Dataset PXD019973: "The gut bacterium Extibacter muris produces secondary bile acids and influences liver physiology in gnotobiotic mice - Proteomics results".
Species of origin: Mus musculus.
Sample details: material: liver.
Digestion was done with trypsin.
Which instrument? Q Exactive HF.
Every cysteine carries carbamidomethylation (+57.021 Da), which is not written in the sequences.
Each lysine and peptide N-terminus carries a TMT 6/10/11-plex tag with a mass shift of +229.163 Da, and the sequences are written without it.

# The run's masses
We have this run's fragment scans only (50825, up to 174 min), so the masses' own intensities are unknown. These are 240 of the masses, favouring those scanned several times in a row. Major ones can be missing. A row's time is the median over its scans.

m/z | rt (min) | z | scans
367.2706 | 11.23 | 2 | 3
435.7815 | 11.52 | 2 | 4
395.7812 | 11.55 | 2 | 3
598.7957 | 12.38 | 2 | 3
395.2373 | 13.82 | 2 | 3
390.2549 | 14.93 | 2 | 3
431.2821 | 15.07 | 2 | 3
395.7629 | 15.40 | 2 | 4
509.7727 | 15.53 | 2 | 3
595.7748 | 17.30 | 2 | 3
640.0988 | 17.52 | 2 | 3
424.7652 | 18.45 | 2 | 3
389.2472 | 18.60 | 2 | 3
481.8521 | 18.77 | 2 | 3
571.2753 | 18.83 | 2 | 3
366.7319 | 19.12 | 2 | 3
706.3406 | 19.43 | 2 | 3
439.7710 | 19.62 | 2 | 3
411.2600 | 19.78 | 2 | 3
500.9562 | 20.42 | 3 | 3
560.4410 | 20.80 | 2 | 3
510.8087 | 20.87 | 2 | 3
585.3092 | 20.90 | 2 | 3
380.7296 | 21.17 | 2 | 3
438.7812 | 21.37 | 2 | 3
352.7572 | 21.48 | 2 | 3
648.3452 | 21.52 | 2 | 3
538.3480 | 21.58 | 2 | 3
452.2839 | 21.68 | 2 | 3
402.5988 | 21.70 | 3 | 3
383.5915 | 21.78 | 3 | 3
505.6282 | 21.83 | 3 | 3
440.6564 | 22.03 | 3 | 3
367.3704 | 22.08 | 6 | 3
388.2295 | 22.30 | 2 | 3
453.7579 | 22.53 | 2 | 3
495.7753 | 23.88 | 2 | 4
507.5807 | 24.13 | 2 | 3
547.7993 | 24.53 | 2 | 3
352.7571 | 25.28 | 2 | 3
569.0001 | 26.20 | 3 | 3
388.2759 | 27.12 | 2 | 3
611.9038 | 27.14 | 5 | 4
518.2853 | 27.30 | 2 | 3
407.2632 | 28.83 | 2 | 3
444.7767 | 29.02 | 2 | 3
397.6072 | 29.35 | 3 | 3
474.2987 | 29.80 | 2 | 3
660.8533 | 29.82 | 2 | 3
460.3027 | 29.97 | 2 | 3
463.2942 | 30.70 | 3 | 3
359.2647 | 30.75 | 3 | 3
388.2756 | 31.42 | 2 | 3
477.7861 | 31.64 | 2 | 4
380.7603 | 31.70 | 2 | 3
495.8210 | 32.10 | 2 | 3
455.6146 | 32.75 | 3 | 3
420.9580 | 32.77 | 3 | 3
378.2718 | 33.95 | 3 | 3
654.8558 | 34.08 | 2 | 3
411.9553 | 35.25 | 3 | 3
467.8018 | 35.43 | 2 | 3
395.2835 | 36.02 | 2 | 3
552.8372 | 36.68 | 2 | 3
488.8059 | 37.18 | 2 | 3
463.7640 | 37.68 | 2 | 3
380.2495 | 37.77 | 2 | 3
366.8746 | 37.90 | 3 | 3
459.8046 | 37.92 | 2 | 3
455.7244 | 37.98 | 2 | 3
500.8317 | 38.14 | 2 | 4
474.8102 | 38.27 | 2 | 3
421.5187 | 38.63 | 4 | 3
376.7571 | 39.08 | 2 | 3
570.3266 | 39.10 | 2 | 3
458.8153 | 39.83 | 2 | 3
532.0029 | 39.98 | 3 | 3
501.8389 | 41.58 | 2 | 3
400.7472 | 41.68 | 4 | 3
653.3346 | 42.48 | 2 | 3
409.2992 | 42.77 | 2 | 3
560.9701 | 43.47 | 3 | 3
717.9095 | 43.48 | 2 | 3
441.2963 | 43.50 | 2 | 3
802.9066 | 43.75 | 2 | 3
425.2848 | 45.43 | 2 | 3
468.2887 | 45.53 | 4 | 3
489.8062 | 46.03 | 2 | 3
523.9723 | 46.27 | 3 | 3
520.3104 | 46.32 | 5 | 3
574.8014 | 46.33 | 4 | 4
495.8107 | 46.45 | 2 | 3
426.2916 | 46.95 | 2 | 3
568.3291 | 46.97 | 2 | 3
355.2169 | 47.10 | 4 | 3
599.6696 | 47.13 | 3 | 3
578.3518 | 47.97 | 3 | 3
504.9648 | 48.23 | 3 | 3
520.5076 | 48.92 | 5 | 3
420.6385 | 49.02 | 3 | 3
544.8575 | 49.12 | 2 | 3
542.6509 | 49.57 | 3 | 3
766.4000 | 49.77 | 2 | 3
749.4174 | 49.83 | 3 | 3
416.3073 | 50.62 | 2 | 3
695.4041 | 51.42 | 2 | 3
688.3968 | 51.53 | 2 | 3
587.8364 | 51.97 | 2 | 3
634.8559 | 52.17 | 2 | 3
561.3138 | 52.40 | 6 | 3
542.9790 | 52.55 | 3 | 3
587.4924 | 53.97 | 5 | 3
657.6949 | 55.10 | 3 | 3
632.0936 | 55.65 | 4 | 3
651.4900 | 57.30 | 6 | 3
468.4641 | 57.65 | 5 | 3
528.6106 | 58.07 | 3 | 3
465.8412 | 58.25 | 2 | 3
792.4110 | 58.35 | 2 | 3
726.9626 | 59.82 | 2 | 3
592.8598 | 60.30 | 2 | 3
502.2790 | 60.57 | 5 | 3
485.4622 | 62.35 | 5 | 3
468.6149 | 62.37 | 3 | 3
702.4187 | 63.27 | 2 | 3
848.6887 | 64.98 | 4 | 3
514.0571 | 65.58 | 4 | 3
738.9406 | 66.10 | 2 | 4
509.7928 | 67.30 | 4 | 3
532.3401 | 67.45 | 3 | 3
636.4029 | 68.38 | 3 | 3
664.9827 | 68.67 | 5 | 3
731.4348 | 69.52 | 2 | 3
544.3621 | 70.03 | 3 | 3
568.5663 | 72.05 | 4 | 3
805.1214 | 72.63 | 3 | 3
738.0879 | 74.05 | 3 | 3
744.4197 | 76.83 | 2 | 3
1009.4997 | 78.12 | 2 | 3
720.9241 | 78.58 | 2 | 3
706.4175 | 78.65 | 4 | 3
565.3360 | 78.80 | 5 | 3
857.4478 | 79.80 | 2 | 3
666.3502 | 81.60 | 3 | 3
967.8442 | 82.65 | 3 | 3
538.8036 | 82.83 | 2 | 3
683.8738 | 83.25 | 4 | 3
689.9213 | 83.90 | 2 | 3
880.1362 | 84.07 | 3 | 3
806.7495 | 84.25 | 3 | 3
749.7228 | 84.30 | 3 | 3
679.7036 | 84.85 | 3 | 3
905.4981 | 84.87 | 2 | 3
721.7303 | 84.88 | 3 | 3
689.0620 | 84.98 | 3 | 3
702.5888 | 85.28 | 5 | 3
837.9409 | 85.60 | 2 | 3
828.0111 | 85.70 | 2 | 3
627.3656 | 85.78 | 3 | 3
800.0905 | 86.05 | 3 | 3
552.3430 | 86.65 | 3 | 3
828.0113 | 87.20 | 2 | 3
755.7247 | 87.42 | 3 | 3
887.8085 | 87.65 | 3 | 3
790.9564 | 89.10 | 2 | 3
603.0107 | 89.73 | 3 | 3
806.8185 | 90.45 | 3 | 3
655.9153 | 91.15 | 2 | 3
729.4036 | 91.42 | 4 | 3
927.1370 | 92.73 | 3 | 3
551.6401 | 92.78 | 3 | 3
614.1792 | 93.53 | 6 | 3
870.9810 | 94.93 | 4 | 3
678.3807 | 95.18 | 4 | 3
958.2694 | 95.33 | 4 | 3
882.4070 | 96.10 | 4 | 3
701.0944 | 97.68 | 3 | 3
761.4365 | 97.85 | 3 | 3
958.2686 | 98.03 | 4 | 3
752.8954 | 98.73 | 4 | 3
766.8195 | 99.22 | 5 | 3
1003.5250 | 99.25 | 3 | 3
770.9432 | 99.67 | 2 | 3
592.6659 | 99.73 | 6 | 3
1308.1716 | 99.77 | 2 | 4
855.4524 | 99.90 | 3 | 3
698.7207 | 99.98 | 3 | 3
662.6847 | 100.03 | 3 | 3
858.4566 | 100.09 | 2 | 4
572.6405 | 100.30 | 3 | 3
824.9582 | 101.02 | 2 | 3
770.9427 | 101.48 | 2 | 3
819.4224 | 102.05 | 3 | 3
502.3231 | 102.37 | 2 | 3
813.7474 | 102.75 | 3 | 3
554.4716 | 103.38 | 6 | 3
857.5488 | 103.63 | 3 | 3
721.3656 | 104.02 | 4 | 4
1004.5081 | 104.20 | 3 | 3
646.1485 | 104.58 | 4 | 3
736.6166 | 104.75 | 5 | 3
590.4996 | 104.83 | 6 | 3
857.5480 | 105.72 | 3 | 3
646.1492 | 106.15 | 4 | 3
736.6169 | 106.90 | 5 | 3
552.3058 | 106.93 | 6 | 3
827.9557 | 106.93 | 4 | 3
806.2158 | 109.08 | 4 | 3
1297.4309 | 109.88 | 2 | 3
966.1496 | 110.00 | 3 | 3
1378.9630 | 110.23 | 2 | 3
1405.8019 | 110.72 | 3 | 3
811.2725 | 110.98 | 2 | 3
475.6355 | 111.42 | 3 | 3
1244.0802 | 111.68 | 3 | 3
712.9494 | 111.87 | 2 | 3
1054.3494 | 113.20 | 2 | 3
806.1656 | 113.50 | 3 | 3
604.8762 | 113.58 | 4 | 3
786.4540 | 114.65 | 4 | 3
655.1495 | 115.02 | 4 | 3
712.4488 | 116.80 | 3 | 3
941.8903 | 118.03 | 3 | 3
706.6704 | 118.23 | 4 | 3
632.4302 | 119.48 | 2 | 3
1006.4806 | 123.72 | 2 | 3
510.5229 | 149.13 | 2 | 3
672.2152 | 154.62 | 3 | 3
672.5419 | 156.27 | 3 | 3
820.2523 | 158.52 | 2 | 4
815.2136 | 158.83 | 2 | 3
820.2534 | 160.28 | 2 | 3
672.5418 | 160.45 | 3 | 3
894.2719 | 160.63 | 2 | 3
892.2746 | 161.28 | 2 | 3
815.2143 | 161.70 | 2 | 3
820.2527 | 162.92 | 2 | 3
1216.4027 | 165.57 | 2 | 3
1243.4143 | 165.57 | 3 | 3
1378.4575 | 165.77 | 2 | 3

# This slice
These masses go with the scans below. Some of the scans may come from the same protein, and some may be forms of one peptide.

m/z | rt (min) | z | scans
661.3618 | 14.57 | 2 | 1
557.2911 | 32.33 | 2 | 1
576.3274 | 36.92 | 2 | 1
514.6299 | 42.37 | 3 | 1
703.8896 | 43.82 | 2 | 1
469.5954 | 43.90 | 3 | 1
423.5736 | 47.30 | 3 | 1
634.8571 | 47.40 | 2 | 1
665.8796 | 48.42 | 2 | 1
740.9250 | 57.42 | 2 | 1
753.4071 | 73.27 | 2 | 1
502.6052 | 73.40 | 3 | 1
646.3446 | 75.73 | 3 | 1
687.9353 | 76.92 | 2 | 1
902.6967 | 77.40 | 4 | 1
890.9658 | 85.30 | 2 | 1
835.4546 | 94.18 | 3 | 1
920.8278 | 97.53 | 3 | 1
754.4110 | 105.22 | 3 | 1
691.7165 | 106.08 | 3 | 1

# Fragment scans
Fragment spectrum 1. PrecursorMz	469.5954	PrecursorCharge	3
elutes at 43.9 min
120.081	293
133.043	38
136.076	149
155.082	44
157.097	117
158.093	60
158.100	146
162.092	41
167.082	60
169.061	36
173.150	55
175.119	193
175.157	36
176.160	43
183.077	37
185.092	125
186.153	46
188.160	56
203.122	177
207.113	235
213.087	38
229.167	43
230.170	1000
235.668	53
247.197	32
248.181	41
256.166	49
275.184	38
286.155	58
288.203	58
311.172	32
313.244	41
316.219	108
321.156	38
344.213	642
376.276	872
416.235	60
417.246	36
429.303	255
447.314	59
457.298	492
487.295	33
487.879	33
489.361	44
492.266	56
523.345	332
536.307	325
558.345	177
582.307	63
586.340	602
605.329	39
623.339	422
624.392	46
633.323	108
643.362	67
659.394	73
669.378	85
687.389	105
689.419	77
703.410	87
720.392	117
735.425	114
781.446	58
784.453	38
Fragment assignments:
376.276: y1
536.307: y2
623.339: y3
720.392: y4
344.213: b1
457.298: b2
586.340: b3
687.389: b4
605.329: y3-H2O
669.378: b4-H2O
316.219: a1
429.303: a2
558.345: a3
659.394: a4
157.097: PS-CO internal
167.082: PS-H2O internal
185.092: PS internal
133.043: C(cam) immonium
230.170: intact tag
Peptide matches: {"NLETPSCK": "almost certain"}
Protein: Adenylate kinase 2, mitochondrial (Ak2, Q9WTP6)

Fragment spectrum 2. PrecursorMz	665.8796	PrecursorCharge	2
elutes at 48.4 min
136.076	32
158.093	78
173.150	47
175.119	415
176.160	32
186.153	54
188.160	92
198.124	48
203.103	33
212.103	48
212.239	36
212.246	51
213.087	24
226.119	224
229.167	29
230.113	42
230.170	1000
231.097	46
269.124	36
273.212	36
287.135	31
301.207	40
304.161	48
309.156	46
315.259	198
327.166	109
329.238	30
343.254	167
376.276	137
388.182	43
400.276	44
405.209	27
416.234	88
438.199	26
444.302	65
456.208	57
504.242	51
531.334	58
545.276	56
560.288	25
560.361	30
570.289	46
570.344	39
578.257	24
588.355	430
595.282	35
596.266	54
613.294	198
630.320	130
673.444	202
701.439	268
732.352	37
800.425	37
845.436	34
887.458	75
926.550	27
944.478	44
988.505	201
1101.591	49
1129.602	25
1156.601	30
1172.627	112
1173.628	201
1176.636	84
Fragment assignments:
175.119: y1
304.161: y2
405.209: y3
630.320: y5
800.425: y7
887.458: y8
988.505: y9
343.254: b1
444.302: b2
531.334: b3
588.355: b4
701.439: b5
926.550: b7
158.093: y1-NH3
287.135: y2-NH3
388.182: y3-NH3
613.294: y5-NH3
570.344: b4-H2O
315.259: a1
560.361: a4
673.444: a5
198.124: PQ-CO internal
203.103: TE-CO internal
212.103: QT-H2O internal
213.087: TE-H2O internal
226.119: PQ internal
230.113: QT internal
231.097: TE internal
309.156: PQT-H2O internal
327.166: PQT internal
456.208: PQTE internal
230.170: intact tag
Peptide matches: {"ITSGIPQTER": "almost certain"}
Protein: SAP domain-containing ribonucleoprotein (Sarnp, Q9D1J3)

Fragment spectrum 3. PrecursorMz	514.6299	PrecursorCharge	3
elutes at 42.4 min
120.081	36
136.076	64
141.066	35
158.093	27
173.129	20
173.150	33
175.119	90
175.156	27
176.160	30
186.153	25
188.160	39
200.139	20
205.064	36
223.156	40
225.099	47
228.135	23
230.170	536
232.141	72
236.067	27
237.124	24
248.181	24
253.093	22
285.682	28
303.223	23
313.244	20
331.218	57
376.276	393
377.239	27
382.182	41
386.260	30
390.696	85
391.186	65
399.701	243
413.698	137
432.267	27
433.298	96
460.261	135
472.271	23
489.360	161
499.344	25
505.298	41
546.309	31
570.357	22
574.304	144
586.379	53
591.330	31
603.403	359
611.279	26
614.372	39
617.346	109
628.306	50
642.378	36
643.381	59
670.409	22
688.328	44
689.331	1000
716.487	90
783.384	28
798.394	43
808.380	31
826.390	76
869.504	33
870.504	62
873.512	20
Fragment assignments:
376.276: y1
489.360: y2
603.403: y3
716.487: y4
331.218: b1
460.261: b2
574.304: b3
689.331: b4
826.390: b5
413.698: b5 2+
586.379: y3-NH3
808.380: b5-H2O
303.223: a1
432.267: a2
546.309: a3
798.394: a5
200.139: IN-CO internal
225.099: DH-CO internal
228.135: IN internal
253.093: DH internal
230.170: intact tag
Peptide matches: {"TENDHINLK": "almost certain"}
Protein: Small ubiquitin-related modifier 3 (Sumo3, Q9Z172)

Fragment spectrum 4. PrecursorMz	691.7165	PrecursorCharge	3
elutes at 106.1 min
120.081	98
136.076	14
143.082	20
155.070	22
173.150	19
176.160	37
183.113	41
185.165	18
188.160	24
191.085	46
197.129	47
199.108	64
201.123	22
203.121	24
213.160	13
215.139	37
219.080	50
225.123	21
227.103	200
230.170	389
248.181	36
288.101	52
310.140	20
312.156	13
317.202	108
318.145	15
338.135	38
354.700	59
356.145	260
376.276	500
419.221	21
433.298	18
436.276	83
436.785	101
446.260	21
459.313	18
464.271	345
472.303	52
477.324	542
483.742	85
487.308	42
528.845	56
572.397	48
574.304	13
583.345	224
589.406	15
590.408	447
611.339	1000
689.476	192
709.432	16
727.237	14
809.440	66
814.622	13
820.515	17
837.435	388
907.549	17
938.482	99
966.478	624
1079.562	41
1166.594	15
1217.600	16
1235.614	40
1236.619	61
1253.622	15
Fragment assignments:
376.276: y1
477.324: y2
590.408: y3
689.476: y4
820.515: y5
907.549: y6
317.202: b1
464.271: b2
611.339: b3
837.435: b5
966.478: b6
1079.562: b7
1166.594: b8
1253.622: b9
459.313: y2-H2O
572.397: y3-H2O
446.260: b2-H2O
1235.614: b9-H2O
436.276: a2
583.345: a3
809.440: a5
938.482: a6
183.113: IS-H2O internal
185.165: VL-CO internal
191.085: SM-CO internal
197.129: LT-H2O internal
199.108: PE-CO internal
201.123: IS internal
213.160: VL internal
215.139: LT internal
219.080: SM internal
227.103: PE internal
338.135: PEE-H2O internal
356.145: PEE internal
120.081: F immonium
230.170: intact tag
1236.619: b9-H2O 13C
Peptide matches: {"SFFPEEISSMVLTK": "almost certain"}
Protein: Heat shock 70 kDa protein 1A (Hspa1a, Q61696) (or a close relative)

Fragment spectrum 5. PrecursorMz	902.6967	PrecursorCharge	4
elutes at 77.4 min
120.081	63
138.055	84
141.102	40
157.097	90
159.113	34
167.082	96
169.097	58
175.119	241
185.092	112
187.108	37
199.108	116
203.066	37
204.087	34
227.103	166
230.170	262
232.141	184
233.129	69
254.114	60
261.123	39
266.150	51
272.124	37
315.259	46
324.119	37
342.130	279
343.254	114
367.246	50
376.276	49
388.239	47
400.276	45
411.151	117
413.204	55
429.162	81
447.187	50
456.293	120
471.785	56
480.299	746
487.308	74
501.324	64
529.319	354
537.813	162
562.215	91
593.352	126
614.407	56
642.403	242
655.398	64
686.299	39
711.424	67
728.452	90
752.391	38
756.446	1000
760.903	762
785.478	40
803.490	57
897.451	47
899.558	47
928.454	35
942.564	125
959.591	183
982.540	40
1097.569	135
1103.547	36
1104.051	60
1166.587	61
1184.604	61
Fragment assignments:
175.119: y1
456.293: y4
593.352: y5
959.591: y8
480.299: y8 2+
537.813: y9 2+
760.903: y13 2+
897.451: y16 2+
1103.547: y20 2+
343.254: b1
400.276: b2
529.319: b3
642.403: b4
756.446: b5
982.540: b7
1097.569: b8
1184.604: b9
942.564: y8-NH3
471.785: y8-NH3 2+
752.391: y13-NH3 2+
1166.587: b9-H2O
315.259: a1
501.324: a3
614.407: a4
728.452: a5
141.102: PA-CO internal
157.097: SP-CO internal
159.113: SV-CO internal
167.082: SP-H2O internal
169.097: PA internal
185.092: SP internal
187.108: SV internal
199.108: PE-CO internal
203.066: DS internal
227.103: PE internal
233.129: PY-CO internal
254.114: SPS-H2O internal
261.123: PY internal
272.124: SPS internal
324.119: PED-H2O internal
342.130: PED internal
367.246: PIR internal
413.204: PSVE internal
429.162: PEDS internal
447.187: DPYA internal
562.215: PYADD internal
230.170: intact tag
1104.051: y20 2+ 13C
Peptide matches: {"IGELNPEDSMSPSVEASDPYADDPIRHPALR": "almost certain"}
Protein: Sulfite oxidase, mitochondrial (Suox, Q8R086)

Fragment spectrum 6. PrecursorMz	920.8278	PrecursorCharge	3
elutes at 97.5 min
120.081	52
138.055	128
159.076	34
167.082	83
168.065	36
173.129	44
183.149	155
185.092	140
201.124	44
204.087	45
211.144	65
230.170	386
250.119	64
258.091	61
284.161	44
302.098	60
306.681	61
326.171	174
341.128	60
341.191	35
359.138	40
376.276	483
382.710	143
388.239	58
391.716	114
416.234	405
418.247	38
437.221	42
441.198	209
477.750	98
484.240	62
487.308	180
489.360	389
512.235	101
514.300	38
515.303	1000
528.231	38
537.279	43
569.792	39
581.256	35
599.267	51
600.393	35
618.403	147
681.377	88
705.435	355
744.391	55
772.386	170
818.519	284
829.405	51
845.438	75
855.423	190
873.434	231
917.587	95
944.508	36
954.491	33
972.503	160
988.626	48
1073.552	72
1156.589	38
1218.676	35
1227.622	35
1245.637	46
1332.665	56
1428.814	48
Fragment assignments:
376.276: y1
489.360: y2
618.403: y3
705.435: y4
818.519: y5
917.587: y6
988.626: y7
1218.676: y9
1428.814: y11
416.234: b2
515.303: b3
772.386: b5
873.434: b6
972.503: b7
1073.552: b8
1245.637: b10
1332.665: b11
600.393: y3-H2O
855.423: b6-H2O
954.491: b7-H2O
1156.589: b9-H2O
1227.622: b10-H2O
388.239: a2
487.308: a3
744.391: a5
845.438: a6
944.508: a7
159.076: AS internal
167.082: SP-H2O internal
173.129: TV-CO internal
183.149: PL-CO internal
185.092: SP internal
201.124: TV internal
211.144: PL internal
258.091: PC internal
302.098: DDA internal
326.171: EVP internal
341.128: PCT-H2O internal
359.138: PCT internal
441.198: PLDD internal
512.235: PLDDA internal
230.170: intact tag
Peptide matches: {"GEVPCTVTTASPLDDAVLSELK": "almost certain"}
Protein: ATP synthase peripheral stalk subunit OSCP, mitochondrial (Atp5po, Q9DB20)

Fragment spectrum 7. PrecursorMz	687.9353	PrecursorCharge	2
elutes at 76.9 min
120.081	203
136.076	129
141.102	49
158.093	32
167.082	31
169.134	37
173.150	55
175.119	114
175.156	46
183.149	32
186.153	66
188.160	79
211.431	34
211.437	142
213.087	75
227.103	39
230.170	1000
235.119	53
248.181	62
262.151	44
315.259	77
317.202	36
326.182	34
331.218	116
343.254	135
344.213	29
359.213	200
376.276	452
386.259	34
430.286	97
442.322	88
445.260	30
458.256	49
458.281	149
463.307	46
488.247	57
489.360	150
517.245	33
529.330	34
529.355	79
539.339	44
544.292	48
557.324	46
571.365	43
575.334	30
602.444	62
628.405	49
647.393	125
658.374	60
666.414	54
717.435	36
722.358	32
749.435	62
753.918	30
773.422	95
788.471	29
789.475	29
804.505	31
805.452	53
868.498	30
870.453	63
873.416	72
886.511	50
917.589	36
Fragment assignments:
376.276: y1
489.360: y2
602.444: y3
804.505: y5
917.589: y6
359.213: b1
458.281: b2
571.365: b3
773.422: b5
886.511: b6
868.498: b6-H2O
331.218: a1
430.286: a2
230.170: intact tag
Peptide matches: {"EVIDSIIK": "almost certain"}
Protein: Histidine ammonia-lyase (Hal, P35492)

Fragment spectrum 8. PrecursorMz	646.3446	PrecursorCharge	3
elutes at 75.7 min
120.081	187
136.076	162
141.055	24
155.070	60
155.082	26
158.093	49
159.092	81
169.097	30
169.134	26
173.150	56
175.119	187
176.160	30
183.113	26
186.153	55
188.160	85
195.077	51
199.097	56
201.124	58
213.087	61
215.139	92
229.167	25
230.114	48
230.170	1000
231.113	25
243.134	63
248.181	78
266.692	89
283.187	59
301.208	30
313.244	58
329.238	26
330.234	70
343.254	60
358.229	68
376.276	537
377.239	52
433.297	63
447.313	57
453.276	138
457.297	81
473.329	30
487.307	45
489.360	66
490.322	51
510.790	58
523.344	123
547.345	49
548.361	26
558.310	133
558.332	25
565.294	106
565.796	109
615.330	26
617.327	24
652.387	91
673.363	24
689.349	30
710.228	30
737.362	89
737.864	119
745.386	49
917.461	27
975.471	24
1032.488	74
Fragment assignments:
175.119: y1
266.692: y2 2+
453.276: y5 2+
510.790: y6 2+
358.229: b1
558.310: b3
689.349: b4
917.461: b6
1032.488: b7
158.093: y1-NH3
330.234: a1
230.170: intact tag
Peptide matches: {"QAEMLDDLMEKR": "almost certain"}
Protein: Adenylate kinase 2, mitochondrial (Ak2, Q9WTP6)

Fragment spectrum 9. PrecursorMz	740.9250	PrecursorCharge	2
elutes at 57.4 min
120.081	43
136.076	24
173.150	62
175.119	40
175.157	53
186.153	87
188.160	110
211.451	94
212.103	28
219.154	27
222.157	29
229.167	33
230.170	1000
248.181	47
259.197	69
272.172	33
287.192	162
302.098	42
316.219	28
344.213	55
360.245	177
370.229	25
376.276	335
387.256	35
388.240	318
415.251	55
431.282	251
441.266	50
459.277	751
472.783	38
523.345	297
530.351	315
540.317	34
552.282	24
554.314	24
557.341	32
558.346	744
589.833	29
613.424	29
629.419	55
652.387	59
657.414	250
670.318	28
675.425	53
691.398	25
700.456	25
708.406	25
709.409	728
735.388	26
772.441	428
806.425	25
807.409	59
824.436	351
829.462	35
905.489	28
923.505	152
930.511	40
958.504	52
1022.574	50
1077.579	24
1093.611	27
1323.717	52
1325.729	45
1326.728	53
Fragment assignments:
376.276: y1
523.345: y2
652.387: y3
709.409: y4
824.436: y5
923.505: y6
1022.574: y7
1093.611: y8
287.192: b1
388.240: b2
459.277: b3
558.346: b4
657.414: b5
772.441: b6
829.462: b7
958.504: b8
691.398: y4-H2O
806.425: y5-H2O
807.409: y5-NH3
905.489: y6-H2O
370.229: b2-H2O
441.266: b3-H2O
259.197: a1
360.245: a2
431.282: a3
530.351: a4
629.419: a5
930.511: a8
302.098: N(deam)GE internal
120.081: F immonium
230.170: intact tag
Peptide matches: {"GTAVVN(deam)GEFK": "almost certain"}
Protein: Thioredoxin-dependent peroxide reductase, mitochondrial (Prdx3, P20108)

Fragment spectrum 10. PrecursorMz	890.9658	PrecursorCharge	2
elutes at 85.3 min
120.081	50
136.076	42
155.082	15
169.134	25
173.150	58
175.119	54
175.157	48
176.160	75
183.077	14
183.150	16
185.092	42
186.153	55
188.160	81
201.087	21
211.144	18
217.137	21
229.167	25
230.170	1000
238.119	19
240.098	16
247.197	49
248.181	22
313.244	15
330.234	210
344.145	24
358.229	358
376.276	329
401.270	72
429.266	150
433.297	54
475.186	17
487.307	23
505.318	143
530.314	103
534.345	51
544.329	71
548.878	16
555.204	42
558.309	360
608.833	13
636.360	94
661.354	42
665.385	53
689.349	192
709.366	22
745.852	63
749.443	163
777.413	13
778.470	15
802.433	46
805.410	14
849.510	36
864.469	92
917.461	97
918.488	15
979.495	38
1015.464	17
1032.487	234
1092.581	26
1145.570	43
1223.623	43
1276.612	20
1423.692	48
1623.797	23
Against scan 8, this peptide measures about 156.09 Da lighter. Shared peaks include scan 8's b1, b3, b4, b6 and b7.
Fragment assignments:
376.276: y1
505.318: y2
636.360: y3
749.443: y4
864.469: y5
979.495: y6
1092.581: y7
1223.623: y8
1423.692: y10
358.229: b1
429.266: b2
558.309: b3
689.349: b4
802.433: b5
917.461: b6
1032.487: b7
1145.570: b8
1276.612: b9
487.307: y2-H2O
1015.464: b7-NH3
330.234: a1
401.270: a2
530.314: a3
661.354: a4
183.077: AE-H2O internal
201.087: AE internal
344.145: LDD internal
475.186: MLDD internal
230.170: intact tag
Peptide matches: {"QAEMLDDLMEK": "almost certain"}
Protein: Adenylate kinase 2, mitochondrial (Ak2, Q9WTP6)

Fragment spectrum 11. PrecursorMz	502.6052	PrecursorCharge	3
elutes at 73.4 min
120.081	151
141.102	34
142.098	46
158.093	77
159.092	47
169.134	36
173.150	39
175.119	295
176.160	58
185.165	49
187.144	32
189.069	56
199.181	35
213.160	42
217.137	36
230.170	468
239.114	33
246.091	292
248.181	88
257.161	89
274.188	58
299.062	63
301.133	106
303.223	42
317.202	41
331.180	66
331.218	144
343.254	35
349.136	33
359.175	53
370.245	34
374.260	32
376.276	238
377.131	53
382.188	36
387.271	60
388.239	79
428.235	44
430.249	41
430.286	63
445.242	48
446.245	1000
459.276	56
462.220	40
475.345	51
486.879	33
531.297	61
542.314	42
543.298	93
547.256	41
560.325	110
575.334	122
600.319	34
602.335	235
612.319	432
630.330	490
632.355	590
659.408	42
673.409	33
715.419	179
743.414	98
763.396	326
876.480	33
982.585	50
Fragment assignments:
175.119: y1
274.188: y2
387.271: y3
575.334: y5
632.355: y6
763.396: y7
876.480: y8
331.218: b1
446.245: b2
543.298: b3
630.330: b4
743.414: b5
158.093: y1-NH3
257.161: y2-NH3
370.245: y3-NH3
428.235: b2-H2O
612.319: b4-H2O
303.223: a1
602.335: a4
715.419: a5
185.165: IV-CO internal
189.069: MG internal
213.160: IV internal
246.091: MGG internal
359.175: IMGG internal
377.131: MGGM internal
230.170: intact tag
Peptide matches: {"TDPSIMGGMIVR": "almost certain"}
Protein: ATP synthase peripheral stalk subunit OSCP, mitochondrial (Atp5po, Q9DB20)

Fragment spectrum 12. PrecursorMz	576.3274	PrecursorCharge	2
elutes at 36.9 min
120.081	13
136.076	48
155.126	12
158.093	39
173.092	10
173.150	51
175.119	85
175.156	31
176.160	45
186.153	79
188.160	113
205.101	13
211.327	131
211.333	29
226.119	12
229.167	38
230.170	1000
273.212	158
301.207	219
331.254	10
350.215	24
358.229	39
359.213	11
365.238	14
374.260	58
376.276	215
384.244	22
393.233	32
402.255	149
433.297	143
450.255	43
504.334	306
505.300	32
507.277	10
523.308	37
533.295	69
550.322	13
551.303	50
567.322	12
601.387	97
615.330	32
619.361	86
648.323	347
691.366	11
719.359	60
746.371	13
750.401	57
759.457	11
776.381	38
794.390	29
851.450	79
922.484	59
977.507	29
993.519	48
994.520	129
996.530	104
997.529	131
Fragment assignments:
376.276: y1
433.297: y2
504.334: y3
619.361: y4
750.401: y5
851.450: y6
301.207: b1
402.255: b2
533.295: b3
648.323: b4
719.359: b5
776.381: b6
384.244: b2-H2O
273.212: a1
374.260: a2
505.300: a3
691.366: a5
567.322: parent-H2O 2+
230.170: intact tag
Peptide matches: {"ATMDAGK": "almost certain"}
Protein: Adenylate kinase 2, mitochondrial (Ak2, Q9WTP6)

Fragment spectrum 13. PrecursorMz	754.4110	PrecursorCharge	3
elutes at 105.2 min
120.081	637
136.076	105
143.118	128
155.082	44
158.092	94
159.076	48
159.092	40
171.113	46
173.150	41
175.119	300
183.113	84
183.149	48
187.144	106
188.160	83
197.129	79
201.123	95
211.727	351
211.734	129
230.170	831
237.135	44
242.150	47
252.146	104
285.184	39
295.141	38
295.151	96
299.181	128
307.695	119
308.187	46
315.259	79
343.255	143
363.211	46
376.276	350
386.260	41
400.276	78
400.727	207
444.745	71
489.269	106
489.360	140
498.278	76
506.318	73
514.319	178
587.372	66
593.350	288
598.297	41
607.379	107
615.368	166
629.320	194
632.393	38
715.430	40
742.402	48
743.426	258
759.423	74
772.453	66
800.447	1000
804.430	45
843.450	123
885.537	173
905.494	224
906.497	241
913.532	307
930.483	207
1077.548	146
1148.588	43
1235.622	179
Fragment assignments:
175.119: y1
498.278: y4
629.320: y5
742.402: y6
843.450: y7
930.483: y8
1077.548: y9
1148.588: y10
1235.622: y11
343.255: b1
400.276: b2
514.319: b3
615.368: b4
743.426: b5
800.447: b6
913.532: b7
158.092: y1-NH3
295.151: y2-NH3
315.259: a1
587.372: a4
715.430: a5
772.453: a6
885.537: a7
143.118: GI-CO internal
159.076: SA internal
171.113: GI internal
183.113: IS-H2O internal
201.123: IS internal
237.135: VH internal
120.081: F immonium
230.170: intact tag
Peptide matches: {"LGNTQGIISAFSTIMSVHR": "almost certain"}
Protein: ATP synthase peripheral stalk subunit OSCP, mitochondrial (Atp5po, Q9DB20)

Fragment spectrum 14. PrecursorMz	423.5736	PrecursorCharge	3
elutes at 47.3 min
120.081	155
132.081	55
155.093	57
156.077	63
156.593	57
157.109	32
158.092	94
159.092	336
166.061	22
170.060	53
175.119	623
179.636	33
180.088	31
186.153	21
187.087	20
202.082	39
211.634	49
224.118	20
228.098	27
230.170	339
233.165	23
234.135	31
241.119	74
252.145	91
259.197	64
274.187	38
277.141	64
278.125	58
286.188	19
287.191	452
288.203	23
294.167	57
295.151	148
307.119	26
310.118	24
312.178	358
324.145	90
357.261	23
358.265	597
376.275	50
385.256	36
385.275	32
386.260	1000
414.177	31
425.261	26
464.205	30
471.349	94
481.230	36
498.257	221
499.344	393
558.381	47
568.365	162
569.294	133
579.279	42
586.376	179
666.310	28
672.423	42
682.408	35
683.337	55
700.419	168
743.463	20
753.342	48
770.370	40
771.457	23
Fragment assignments:
175.119: y1
312.178: y2
156.593: y2 2+
498.257: y3
569.294: y4
683.337: y5
770.370: y6
287.191: b1
386.260: b2
499.344: b3
586.376: b4
700.419: b5
771.457: b6
157.109: y1-H2O
158.092: y1-NH3
294.167: y2-H2O
295.151: y2-NH3
481.230: y3-NH3
241.119: y3-NH3 2+
666.310: y5-NH3
753.342: y6-NH3
568.365: b4-H2O
682.408: b5-H2O
259.197: a1
358.265: a2
471.349: a3
558.381: a4
672.423: a5
743.463: a6
202.082: SN internal
324.145: WH internal
159.092: W immonium
230.170: intact tag
Peptide matches: {"GVLSNAWHR": "almost certain"}
Protein: Sulfite oxidase, mitochondrial (Suox, Q8R086)

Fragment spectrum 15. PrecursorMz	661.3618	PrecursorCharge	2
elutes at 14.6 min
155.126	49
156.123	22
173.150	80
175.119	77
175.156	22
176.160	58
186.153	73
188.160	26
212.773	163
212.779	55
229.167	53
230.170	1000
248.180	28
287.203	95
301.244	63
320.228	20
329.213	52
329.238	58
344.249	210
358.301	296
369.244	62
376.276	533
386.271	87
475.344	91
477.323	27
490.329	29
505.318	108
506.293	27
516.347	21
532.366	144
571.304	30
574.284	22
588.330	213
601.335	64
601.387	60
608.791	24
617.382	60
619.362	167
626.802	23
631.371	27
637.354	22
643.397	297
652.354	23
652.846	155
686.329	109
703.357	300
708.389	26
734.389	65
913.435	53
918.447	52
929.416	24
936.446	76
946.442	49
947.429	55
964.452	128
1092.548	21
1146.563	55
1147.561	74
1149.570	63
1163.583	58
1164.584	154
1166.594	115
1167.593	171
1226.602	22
Fragment assignments:
376.276: y1
505.318: y2
619.362: y3
734.389: y4
936.446: y6
386.271: b1
588.330: b3
703.357: b4
946.442: b6
571.304: b3-NH3
686.329: b4-NH3
929.416: b6-NH3
918.447: a6
652.354: parent-H2O 2+
652.846: parent-NH3 2+
230.170: intact tag
Peptide matches: {"RSDDNEK": "almost certain"}
Protein: Adenylate kinase 2, mitochondrial (Ak2, Q9WTP6)

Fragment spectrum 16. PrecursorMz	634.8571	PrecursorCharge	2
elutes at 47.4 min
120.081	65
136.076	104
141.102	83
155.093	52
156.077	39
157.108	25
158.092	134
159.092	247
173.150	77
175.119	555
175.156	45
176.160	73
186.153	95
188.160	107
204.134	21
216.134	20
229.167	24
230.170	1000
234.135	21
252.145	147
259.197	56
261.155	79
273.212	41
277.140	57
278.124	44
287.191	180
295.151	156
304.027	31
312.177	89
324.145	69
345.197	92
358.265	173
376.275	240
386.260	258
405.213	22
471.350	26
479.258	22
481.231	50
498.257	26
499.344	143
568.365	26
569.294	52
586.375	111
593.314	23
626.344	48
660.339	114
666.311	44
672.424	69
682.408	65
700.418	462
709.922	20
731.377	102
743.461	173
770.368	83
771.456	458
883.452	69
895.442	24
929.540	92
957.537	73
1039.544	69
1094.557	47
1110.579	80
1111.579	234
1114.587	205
The same neutral mass as scan 14, in a different charge state and at about the same time. The peaks in common include that scan's b4, b5, b6, y1, y2, y3, y4 and y6.
Fragment assignments:
175.119: y1
312.177: y2
498.257: y3
569.294: y4
770.368: y6
883.452: y7
287.191: b1
386.260: b2
499.344: b3
586.375: b4
700.418: b5
771.456: b6
957.537: b7
157.108: y1-H2O
158.092: y1-NH3
295.151: y2-NH3
481.231: y3-NH3
666.311: y5-NH3
568.365: b4-H2O
682.408: b5-H2O
259.197: a1
358.265: a2
471.350: a3
672.424: a5
743.461: a6
929.540: a7
626.344: parent-NH3 2+
324.145: WH internal
159.092: W immonium
230.170: intact tag
Peptide matches: {"GVLSNAWHR": "almost certain"}
Protein: Sulfite oxidase, mitochondrial (Suox, Q8R086)

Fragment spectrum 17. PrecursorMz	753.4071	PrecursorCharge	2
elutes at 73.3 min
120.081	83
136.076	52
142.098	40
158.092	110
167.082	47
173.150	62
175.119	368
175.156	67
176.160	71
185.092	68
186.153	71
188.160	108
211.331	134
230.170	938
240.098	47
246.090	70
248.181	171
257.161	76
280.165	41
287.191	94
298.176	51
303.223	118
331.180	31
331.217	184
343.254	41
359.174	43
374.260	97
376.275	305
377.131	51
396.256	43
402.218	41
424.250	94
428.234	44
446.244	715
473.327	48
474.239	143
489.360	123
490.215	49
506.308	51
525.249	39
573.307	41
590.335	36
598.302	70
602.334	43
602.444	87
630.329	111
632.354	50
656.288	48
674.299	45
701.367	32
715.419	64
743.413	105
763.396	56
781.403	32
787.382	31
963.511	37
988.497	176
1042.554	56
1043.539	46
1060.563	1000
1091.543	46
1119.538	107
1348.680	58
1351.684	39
The same neutral mass as scan 11, in a different charge state and at about the same time. Shared peaks include that scan's b1, b2, b4, b5, y1, y6 and y7.
Fragment assignments:
175.119: y1
632.354: y6
763.396: y7
963.511: y9
1060.563: y10
331.217: b1
446.244: b2
630.329: b4
743.413: b5
988.497: b8
1119.538: b9
158.092: y1-NH3
257.161: y2-NH3
1042.554: y10-H2O
1043.539: y10-NH3
428.234: b2-H2O
303.223: a1
602.334: a4
715.419: a5
1091.543: a9
167.082: PS-H2O internal
185.092: PS internal
246.090: MGG internal
280.165: PSI-H2O internal
298.176: PSI internal
359.174: IMGG internal
377.131: MGGM internal
230.170: intact tag
Peptide matches: {"TDPSIMGGMIVR": "almost certain"}
Protein: ATP synthase peripheral stalk subunit OSCP, mitochondrial (Atp5po, Q9DB20)

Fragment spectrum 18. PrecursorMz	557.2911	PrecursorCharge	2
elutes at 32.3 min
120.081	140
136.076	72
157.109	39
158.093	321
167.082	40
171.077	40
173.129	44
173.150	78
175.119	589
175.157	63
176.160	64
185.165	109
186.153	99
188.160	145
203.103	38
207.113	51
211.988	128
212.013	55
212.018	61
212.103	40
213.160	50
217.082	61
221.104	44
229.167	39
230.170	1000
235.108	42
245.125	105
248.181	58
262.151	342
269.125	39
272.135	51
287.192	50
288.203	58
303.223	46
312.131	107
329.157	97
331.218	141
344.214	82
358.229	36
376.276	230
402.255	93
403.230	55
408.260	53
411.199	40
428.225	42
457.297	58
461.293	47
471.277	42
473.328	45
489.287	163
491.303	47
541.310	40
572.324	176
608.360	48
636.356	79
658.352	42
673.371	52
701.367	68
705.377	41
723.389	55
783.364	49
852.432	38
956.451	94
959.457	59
Fragment assignments:
175.119: y1
262.151: y2
783.364: y7
331.218: b1
402.255: b2
489.287: b3
636.356: b4
723.389: b5
852.432: b6
157.109: y1-H2O
158.093: y1-NH3
245.125: y2-NH3
471.277: b3-H2O
705.377: b5-H2O
303.223: a1
461.293: a3
608.360: a4
120.081: F immonium
230.170: intact tag
Peptide matches: {"TASFSESR": "almost certain"}
Protein: ATP-citrate synthase (Acly, Q91V92)

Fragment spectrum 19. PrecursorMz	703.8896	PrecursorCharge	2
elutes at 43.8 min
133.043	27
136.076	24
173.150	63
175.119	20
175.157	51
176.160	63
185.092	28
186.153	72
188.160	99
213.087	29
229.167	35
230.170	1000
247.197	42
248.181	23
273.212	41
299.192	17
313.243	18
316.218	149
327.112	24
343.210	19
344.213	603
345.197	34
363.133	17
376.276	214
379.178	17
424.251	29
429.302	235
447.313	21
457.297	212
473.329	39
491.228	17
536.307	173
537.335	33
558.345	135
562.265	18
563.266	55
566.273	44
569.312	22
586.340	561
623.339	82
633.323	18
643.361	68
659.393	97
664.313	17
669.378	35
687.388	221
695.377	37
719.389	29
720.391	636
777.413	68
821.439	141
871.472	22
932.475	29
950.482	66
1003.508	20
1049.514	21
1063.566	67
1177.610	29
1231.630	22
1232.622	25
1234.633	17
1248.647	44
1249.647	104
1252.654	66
The same neutral mass as scan 1, in a different charge state and at about the same time. Recurring here: scan 1's b1, b2, b3, b4, y1, y2, y3 and y4.
Fragment assignments:
376.276: y1
536.307: y2
623.339: y3
720.391: y4
821.439: y5
950.482: y6
1063.566: y7
344.213: b1
457.297: b2
586.340: b3
687.388: b4
871.472: b6
932.475: y6-H2O
569.312: b3-NH3
669.378: b4-H2O
316.218: a1
429.302: a2
558.345: a3
659.393: a4
695.377: parent-NH3 2+
185.092: PS internal
133.043: C(cam) immonium
230.170: intact tag
Peptide matches: {"NLETPSCK": "almost certain"}
Protein: Adenylate kinase 2, mitochondrial (Ak2, Q9WTP6)

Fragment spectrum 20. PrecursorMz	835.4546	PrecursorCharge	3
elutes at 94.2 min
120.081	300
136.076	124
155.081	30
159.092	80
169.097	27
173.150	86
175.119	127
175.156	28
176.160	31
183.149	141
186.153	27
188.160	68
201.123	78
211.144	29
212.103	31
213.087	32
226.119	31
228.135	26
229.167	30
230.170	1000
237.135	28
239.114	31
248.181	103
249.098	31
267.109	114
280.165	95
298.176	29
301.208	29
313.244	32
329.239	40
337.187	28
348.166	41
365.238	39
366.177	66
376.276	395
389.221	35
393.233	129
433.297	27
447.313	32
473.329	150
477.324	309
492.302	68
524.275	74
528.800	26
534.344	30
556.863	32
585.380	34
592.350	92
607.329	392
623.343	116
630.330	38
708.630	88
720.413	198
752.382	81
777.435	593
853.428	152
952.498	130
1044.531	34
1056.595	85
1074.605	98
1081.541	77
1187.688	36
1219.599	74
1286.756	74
Fragment assignments:
376.276: y1
477.324: y2
592.350: y3
752.382: y4
853.428: y5
952.498: y6
1081.541: y7
393.233: b1
492.302: b2
607.329: b3
720.413: b4
777.435: b5
1074.605: b8
1187.688: b9
1286.756: b10
1056.595: b8-H2O
365.238: a1
155.081: GP internal
183.149: PI-CO internal
201.123: IS internal
211.144: PI internal
237.135: VH internal
239.114: HE-CO internal
249.098: HE-H2O internal
267.109: HE internal
280.165: PIS-H2O internal
298.176: PIS internal
348.166: VHE-H2O internal
366.177: VHE internal
136.076: Y immonium
230.170: intact tag
Peptide matches: {"YVDLGPISLVHEVTCDTK": "almost certain"}
Protein: a variant or close relative of Cytochrome P450 2C29 (Cyp2c29, Q64458)

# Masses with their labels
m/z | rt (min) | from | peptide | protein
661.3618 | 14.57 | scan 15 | RSDDNEK | Ak2
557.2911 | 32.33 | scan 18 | TASFSESR | Acly
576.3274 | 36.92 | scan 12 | ATMDAGK | Ak2
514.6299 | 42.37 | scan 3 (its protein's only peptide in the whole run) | TENDHINLK | Sumo3 (rests on one peptide)
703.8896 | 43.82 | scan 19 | NLETPSCK | Ak2
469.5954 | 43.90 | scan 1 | NLETPSCK | Ak2
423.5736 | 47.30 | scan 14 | GVLSNAWHR | Suox
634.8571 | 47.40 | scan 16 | GVLSNAWHR | Suox
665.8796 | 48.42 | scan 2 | ITSGIPQTER | Sarnp
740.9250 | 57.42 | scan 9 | GTAVVN(deam)GEFK | Prdx3
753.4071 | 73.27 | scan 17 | TDPSIMGGMIVR | Atp5po
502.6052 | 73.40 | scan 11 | TDPSIMGGMIVR | Atp5po
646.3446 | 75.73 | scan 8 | QAEMLDDLMEKR | Ak2
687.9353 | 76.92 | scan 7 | EVIDSIIK | Hal
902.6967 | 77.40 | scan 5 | IGELNPEDSMSPSVEASDPYADDPIRHPALR | Suox
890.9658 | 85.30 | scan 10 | QAEMLDDLMEK | Ak2
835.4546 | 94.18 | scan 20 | YVDLGPISLVHEVTCDTK | a variant or close relative of Cyp2c29
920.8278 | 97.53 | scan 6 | GEVPCTVTTASPLDDAVLSELK | Atp5po
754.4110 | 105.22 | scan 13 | LGNTQGIISAFSTIMSVHR | Atp5po
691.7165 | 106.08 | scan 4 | SFFPEEISSMVLTK | Hspa1a (or a close relative)

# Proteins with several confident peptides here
- Scans 1, 8, 10, 12, 15 and 19: 5 peptides of Adenylate kinase 2, mitochondrial (Ak2, Q9WTP6). These scans cover residues 66-72, 86-93, 107-118 and 175-181 of its 239 residues.
- Scans 5, 14 and 16: 2 peptides of Sulfite oxidase, mitochondrial (Suox, Q8R086). These scans cover residues 158-188 and 531-539 of its 546 residues.
- Scans 6, 11, 13 and 17: 3 peptides of ATP synthase peripheral stalk subunit OSCP, mitochondrial (Atp5po, Q9DB20). These scans cover residues 118-158 and 177-188 of its 213 residues.